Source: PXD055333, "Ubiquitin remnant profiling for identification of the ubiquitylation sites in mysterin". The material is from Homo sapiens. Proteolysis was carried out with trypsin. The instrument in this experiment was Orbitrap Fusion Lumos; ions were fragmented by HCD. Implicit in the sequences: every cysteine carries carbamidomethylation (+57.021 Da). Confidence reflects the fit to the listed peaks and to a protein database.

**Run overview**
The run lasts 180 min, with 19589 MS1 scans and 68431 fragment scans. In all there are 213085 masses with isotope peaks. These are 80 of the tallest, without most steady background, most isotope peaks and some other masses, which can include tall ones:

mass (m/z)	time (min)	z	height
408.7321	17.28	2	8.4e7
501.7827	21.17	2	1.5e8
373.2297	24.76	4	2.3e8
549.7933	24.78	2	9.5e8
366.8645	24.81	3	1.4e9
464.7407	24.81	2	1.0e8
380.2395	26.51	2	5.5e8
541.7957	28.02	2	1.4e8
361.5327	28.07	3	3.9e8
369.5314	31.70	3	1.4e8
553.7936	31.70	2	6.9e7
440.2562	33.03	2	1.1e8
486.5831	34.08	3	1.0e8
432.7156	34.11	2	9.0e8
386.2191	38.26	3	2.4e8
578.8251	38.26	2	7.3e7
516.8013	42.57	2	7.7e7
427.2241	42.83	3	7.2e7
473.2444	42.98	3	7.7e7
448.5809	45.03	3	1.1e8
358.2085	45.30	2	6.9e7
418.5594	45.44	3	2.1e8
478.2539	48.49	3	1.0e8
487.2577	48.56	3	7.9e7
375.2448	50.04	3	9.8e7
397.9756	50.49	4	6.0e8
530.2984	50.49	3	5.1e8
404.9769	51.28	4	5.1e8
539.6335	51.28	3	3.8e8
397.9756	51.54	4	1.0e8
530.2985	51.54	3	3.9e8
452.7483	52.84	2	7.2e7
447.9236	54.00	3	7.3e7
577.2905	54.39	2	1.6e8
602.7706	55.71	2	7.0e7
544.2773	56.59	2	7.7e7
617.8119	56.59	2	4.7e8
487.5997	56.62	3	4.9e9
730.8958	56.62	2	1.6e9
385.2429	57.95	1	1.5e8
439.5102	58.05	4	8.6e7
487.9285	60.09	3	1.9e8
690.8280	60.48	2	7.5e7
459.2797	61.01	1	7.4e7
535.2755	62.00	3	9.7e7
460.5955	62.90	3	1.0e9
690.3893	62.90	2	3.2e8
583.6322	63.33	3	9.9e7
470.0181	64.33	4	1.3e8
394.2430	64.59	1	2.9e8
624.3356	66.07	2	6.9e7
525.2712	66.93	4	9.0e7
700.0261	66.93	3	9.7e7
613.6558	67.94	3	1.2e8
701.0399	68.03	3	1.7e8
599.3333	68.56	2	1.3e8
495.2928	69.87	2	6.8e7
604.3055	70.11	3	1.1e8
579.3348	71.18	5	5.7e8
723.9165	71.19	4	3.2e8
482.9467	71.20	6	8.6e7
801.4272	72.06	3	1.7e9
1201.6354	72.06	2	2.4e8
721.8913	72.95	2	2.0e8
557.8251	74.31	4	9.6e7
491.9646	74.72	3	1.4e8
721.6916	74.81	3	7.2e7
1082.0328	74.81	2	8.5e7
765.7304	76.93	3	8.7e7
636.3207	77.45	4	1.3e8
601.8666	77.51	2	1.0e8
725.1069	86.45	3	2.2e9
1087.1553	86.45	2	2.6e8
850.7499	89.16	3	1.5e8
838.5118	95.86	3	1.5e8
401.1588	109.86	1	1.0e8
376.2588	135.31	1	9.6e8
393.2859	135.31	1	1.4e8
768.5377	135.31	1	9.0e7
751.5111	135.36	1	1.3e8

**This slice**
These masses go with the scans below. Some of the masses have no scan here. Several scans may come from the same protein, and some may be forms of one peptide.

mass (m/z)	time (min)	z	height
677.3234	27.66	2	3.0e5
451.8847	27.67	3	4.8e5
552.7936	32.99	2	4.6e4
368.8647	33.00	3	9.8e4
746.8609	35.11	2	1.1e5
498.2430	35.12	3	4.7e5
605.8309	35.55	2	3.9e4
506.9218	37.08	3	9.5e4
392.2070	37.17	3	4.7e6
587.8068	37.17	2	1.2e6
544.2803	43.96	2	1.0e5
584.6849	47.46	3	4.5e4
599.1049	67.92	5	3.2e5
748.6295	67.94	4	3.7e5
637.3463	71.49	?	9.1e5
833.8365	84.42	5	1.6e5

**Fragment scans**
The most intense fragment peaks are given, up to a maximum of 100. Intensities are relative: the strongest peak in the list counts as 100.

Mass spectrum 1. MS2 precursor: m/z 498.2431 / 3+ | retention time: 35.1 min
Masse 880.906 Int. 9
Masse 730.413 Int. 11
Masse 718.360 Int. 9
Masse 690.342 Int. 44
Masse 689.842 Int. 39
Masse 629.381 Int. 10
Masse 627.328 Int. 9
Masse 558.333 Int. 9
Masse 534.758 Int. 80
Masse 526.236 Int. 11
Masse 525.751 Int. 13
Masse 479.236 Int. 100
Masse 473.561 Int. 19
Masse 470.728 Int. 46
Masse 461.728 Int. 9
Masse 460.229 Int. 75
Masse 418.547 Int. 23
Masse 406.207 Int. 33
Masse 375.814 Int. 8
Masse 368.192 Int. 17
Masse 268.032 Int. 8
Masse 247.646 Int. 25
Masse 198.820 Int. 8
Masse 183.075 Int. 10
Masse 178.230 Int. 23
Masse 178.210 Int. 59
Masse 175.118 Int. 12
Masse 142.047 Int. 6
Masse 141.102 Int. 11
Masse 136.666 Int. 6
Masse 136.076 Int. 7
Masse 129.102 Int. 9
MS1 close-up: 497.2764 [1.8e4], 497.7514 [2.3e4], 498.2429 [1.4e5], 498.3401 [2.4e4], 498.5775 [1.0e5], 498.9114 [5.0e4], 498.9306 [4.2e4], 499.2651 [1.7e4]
Identified fragments: y8(2+) (534.758); y7(2+) (470.728); y6(2+) (406.207); y3(2+) (247.646); y8-H2O(2+) (525.751); y1 (175.118); b2 (183.075); y7-H2O(2+) (461.728); immonium Y (136.076)
Proposed peptide: [Gln->pyro-Glu]-QAK[GG]QESTEYRR (prob. 99%)

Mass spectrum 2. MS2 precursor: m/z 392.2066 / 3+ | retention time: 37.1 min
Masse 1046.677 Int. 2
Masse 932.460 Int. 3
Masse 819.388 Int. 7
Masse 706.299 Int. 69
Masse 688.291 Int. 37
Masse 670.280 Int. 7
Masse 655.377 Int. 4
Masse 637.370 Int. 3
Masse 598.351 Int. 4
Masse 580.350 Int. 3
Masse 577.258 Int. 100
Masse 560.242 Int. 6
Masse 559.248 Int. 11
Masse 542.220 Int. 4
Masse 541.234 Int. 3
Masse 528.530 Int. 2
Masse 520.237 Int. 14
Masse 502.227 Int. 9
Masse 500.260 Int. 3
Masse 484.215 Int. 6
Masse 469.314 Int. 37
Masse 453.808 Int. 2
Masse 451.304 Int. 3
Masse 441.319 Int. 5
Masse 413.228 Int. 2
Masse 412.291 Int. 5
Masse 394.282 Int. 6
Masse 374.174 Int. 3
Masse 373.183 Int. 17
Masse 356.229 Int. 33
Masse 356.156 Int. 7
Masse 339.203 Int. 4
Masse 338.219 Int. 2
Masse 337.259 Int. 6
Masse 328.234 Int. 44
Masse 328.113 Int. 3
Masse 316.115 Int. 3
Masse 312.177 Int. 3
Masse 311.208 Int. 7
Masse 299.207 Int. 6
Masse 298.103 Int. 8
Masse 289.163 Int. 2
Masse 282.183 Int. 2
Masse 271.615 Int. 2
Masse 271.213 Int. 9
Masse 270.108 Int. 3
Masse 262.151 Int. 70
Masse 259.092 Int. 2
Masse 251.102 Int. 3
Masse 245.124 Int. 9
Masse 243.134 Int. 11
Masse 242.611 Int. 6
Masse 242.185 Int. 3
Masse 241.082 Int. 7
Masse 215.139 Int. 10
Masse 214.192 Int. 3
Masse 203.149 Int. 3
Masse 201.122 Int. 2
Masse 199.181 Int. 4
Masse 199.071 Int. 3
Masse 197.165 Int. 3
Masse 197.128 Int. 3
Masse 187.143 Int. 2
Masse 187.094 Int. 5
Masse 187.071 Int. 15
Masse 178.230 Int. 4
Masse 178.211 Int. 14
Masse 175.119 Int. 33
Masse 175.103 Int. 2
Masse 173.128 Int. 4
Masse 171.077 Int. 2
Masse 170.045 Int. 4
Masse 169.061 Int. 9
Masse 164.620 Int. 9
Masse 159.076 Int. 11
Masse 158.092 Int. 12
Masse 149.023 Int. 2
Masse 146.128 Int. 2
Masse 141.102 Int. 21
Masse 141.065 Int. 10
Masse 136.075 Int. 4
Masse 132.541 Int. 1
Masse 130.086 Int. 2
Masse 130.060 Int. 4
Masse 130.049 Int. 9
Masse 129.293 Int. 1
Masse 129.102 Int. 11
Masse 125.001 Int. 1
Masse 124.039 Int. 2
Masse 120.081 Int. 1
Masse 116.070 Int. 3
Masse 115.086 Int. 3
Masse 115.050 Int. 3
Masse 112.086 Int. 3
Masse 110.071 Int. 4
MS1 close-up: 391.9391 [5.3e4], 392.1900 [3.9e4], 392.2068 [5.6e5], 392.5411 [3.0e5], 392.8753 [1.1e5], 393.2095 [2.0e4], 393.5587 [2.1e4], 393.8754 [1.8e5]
Identified fragments: y5 (577.258); y2 (262.151); y6 (706.299); a2 (328.234); b3 (469.314); y6-H2O (688.291); b2 (356.229); y1 (175.119); y3-H2O (373.183); int. EG (187.071); y4 (520.237); y1-NH3 (158.092); y5-H2O (559.248); int. EG-CO (159.076); int. LE (243.134); int. LE-CO (215.139); y2-NH3 (245.124); y4-H2O (502.227); int. EG-H2O (169.061); int. EGE-H2O (298.103); y7 (819.388); int. EE-H2O (241.082); y3-H2O(2+) (187.094); a3 (441.319); b5 (655.377); b2-NH3 (339.203); b4 (598.351); b3-H2O (451.304); b4-H2O (580.350); int. EGE (316.115); immonium R-NH3 (112.086); y8 (932.460); b5-H2O (637.370); int. EE (259.092); b2-H2O (338.219)
Proposed peptide: K[GG]LLEGEESR (prob. 99%)

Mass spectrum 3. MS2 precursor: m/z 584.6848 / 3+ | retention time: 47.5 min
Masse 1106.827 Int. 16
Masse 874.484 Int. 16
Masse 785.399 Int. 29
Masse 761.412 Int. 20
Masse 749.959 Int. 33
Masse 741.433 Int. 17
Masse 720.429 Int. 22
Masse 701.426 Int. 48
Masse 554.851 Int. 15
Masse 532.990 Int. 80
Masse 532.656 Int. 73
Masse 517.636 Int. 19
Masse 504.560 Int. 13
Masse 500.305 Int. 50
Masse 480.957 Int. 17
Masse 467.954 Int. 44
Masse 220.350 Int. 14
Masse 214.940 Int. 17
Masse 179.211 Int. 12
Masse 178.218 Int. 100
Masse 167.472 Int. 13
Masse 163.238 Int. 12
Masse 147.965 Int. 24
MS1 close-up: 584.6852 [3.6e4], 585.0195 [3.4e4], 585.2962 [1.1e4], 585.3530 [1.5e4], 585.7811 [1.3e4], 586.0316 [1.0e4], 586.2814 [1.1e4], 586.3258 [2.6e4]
Identified fragments: nothing assigned
Proposed peptide: none found

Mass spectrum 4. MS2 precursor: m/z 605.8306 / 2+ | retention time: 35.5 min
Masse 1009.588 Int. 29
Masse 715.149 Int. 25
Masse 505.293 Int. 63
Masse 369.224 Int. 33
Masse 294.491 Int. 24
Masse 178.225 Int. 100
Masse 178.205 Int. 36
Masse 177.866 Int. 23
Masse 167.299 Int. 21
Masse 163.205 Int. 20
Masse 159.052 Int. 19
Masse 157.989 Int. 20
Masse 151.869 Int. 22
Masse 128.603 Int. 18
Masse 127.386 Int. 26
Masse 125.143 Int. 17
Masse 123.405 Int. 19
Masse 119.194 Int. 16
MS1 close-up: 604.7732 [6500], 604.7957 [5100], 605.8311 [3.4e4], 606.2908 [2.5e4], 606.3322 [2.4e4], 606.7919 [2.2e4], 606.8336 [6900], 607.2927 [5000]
Identified fragments: y8(2+) (505.293); y3 (369.224); y8 (1009.588)
Proposed peptide: NSPVTK[GG]TPPR (prob. 60%)

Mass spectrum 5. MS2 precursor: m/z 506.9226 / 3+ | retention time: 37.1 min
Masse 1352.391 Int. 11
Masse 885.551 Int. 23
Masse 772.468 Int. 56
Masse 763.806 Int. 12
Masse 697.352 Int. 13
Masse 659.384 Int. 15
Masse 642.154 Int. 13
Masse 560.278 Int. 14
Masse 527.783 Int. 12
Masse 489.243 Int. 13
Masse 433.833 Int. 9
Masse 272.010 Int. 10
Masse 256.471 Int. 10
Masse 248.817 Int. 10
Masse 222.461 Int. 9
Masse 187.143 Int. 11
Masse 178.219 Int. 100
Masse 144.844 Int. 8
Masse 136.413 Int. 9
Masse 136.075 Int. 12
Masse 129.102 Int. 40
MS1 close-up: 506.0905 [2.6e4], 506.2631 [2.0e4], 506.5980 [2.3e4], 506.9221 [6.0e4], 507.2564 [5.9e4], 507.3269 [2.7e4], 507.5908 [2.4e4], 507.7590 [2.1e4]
Identified fragments: b16(2+) (560.278); y14(2+) (527.783)
Proposed peptide: AGAAHGAGAGAGAAAGPGAR (prob. 40%)

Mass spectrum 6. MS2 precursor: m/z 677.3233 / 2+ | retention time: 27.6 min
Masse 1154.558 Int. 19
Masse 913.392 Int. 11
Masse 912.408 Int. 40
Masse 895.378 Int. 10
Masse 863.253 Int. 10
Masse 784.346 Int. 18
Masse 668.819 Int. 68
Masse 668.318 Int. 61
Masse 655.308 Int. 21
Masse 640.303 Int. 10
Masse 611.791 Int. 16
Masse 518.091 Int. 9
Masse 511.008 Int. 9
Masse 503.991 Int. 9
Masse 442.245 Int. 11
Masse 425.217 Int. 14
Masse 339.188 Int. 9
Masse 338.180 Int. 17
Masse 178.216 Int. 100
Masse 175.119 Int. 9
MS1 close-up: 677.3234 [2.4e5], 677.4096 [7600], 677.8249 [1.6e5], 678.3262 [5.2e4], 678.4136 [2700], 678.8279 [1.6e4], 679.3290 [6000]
Identified fragments: parent-NH3(2+) (668.819); parent-H2O(2+) (668.318); y7 (912.408); y5 (655.308); y8 (1154.558); y6 (784.346); y2 (338.180); b3-NH3 (425.217); b3 (442.245); y7-NH3 (895.378); y1 (175.119)
Proposed peptide: QAK[GG]QESTEYR (prob. 99%)

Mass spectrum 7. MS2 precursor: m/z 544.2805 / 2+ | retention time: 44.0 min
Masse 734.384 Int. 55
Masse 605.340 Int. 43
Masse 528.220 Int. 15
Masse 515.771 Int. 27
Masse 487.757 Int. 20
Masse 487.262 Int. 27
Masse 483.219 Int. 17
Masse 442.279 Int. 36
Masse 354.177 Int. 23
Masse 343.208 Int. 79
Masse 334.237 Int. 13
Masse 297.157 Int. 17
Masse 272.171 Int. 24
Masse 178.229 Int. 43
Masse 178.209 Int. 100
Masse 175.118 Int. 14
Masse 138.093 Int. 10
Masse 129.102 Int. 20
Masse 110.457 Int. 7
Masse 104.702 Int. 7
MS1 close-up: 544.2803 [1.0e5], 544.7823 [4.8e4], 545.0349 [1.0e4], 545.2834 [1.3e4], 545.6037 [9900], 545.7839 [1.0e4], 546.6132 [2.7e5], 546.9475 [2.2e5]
Identified fragments: y3 (343.208); y6 (734.384); y5 (605.340); y4 (442.279); y2 (272.171); b2 (354.177); b3 (483.219); y1 (175.118)
Proposed peptide: [Gln->pyro-Glu]-QK[GG]EYVAPR (prob. 99%)

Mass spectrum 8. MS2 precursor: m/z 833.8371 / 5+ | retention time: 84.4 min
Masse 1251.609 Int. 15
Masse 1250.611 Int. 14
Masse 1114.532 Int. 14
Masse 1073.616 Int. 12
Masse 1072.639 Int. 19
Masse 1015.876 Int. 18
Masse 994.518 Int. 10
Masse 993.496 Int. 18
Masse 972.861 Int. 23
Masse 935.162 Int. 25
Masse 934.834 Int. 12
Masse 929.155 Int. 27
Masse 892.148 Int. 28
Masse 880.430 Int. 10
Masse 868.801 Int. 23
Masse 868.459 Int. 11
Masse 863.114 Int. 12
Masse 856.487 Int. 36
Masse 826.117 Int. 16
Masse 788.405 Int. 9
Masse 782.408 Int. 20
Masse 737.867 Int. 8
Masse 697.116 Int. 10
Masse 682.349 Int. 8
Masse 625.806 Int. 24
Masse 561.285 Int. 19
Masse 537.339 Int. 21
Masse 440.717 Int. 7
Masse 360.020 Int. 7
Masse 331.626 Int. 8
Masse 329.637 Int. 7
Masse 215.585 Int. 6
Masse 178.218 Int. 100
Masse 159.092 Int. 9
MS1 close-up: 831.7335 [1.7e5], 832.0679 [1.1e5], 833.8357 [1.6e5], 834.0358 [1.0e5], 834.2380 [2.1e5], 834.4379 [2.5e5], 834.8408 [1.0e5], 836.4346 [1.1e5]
Identified fragments: y8 (856.487); y24(3+) (892.148); y25(3+)+i (935.162); b9(2+) (625.806); y23(3+)+i (868.801); b8(2+) (561.285); b7 (993.496); b9+i (1251.609); b9 (1250.611); y25(3+) (934.834); y23(3+) (868.459); b6 (880.430); b10(2+) (682.349); b11-NH3(2+) (737.867); b6(2+) (440.717)
Proposed peptide: K[GG]LHEEEIQELQAQIQEQHVQIDVDVSKPDLTAALR (prob. 60%)

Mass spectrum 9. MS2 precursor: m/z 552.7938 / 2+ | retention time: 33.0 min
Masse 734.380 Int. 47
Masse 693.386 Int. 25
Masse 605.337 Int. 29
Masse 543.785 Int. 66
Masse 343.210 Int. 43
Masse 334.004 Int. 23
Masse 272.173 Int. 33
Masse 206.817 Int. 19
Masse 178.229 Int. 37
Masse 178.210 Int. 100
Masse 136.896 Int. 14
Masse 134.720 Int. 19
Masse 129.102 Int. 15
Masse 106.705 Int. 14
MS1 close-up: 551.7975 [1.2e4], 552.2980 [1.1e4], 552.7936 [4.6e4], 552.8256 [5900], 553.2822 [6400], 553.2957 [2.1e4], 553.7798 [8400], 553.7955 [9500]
Against scan 7, this peptide measures about 17.03 Da heavier. Shared peaks include that scan's y2, y3, y5 and y6.
Identified fragments: parent-H2O(2+) (543.785); y6 (734.380); y3 (343.210); y2 (272.173); y5 (605.337)
Proposed peptide: QK[GG]EYVAPR (prob. 99%)

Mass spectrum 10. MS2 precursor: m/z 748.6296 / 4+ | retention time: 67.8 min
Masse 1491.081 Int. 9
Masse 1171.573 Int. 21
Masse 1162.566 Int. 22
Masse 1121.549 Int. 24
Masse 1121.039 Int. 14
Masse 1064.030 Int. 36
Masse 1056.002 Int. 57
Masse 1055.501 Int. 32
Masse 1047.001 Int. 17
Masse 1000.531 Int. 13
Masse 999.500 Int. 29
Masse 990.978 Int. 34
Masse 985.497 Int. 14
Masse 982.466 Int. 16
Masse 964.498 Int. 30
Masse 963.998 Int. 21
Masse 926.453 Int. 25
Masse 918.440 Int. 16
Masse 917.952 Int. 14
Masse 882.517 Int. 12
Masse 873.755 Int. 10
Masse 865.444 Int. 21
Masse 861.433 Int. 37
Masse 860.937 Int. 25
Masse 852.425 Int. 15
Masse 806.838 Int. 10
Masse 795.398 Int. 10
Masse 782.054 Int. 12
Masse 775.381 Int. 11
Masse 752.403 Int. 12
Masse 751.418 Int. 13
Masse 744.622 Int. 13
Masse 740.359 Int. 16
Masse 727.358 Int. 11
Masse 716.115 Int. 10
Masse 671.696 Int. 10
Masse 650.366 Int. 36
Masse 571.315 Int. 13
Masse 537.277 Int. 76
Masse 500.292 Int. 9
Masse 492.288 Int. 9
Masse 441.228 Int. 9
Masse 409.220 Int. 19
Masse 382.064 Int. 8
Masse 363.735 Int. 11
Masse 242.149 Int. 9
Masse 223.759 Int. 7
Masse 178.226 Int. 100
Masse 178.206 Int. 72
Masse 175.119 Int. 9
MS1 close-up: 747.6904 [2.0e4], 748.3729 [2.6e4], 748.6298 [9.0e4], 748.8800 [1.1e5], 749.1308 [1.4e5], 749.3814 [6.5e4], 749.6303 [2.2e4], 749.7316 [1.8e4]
Identified fragments: y4 (537.277); y17(2+)+i (1056.002); y14(2+)+i (861.433); y5 (650.366); b16(2+) (1064.030); y16(2+) (990.978); y17(2+) (1055.501); b14(2+)+i (964.498); b15(2+) (999.500); y15(2+) (926.453); y14(2+) (860.937); b17(2+)+i (1121.549); b18-H2O(2+) (1162.566); y7 (865.444); b18(2+) (1171.573); b14(2+) (963.998); y3 (409.220); y17-NH3(2+) (1047.001); y16-NH3(2+) (982.466); y12(2+) (740.359); y14-NH3(2+) (852.425); y15-NH3(2+) (917.952); b17(2+) (1121.039); y6 (751.418); b6 (882.517); y13-H2O(2+) (795.398); int. LQ (242.149); y1 (175.119)
Proposed peptide: LREK[GG]LQEEMLQREEAENTLQSFR (prob. 99%)

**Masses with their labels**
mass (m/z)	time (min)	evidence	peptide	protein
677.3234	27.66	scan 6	QAK[GG]QESTEYR	VIM
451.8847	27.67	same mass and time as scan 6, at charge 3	QAK[GG]QESTEYR	VIM
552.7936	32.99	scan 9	QK[GG]EYVAPR	IPO8
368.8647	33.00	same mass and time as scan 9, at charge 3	QK[GG]EYVAPR	IPO8
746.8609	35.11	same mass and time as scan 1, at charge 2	[Gln->pyro-Glu]-QAK[GG]QESTEYRR	VIM
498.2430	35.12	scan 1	[Gln->pyro-Glu]-QAK[GG]QESTEYRR	VIM
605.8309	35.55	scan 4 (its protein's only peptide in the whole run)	NSPVTK[GG]TPPR (uncertain)	EIF4EBP1, if the peptide is right (rests on one peptide)
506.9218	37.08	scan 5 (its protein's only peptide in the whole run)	AGAAHGAGAGAGAAAGPGAR (only a guess)	SDC3, if the peptide is right (rests on one peptide)
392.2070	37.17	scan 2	K[GG]LLEGEESR	VIM (or a close relative)
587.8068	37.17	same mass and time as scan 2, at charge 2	K[GG]LLEGEESR	VIM (or a close relative)
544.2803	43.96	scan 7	[Gln->pyro-Glu]-QK[GG]EYVAPR	IPO8
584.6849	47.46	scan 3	no label	-
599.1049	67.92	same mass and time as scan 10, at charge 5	LREK[GG]LQEEMLQREEAENTLQSFR	VIM
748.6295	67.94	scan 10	LREK[GG]LQEEMLQREEAENTLQSFR	VIM
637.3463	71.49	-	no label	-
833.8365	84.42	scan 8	K[GG]LHEEEIQELQAQIQEQHVQIDVDVSKPDLTAALR (uncertain)	VIM, if the peptide is right

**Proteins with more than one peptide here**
- Scans 1, 2, 6 and 10: 4 peptides of Vimentin (VIM, P08670). These scans cover residues 185-207, 311-321 and 402-410 of its 466 residues. 1 of the peptides could also come from a close relative. Scan 8 may belong here too.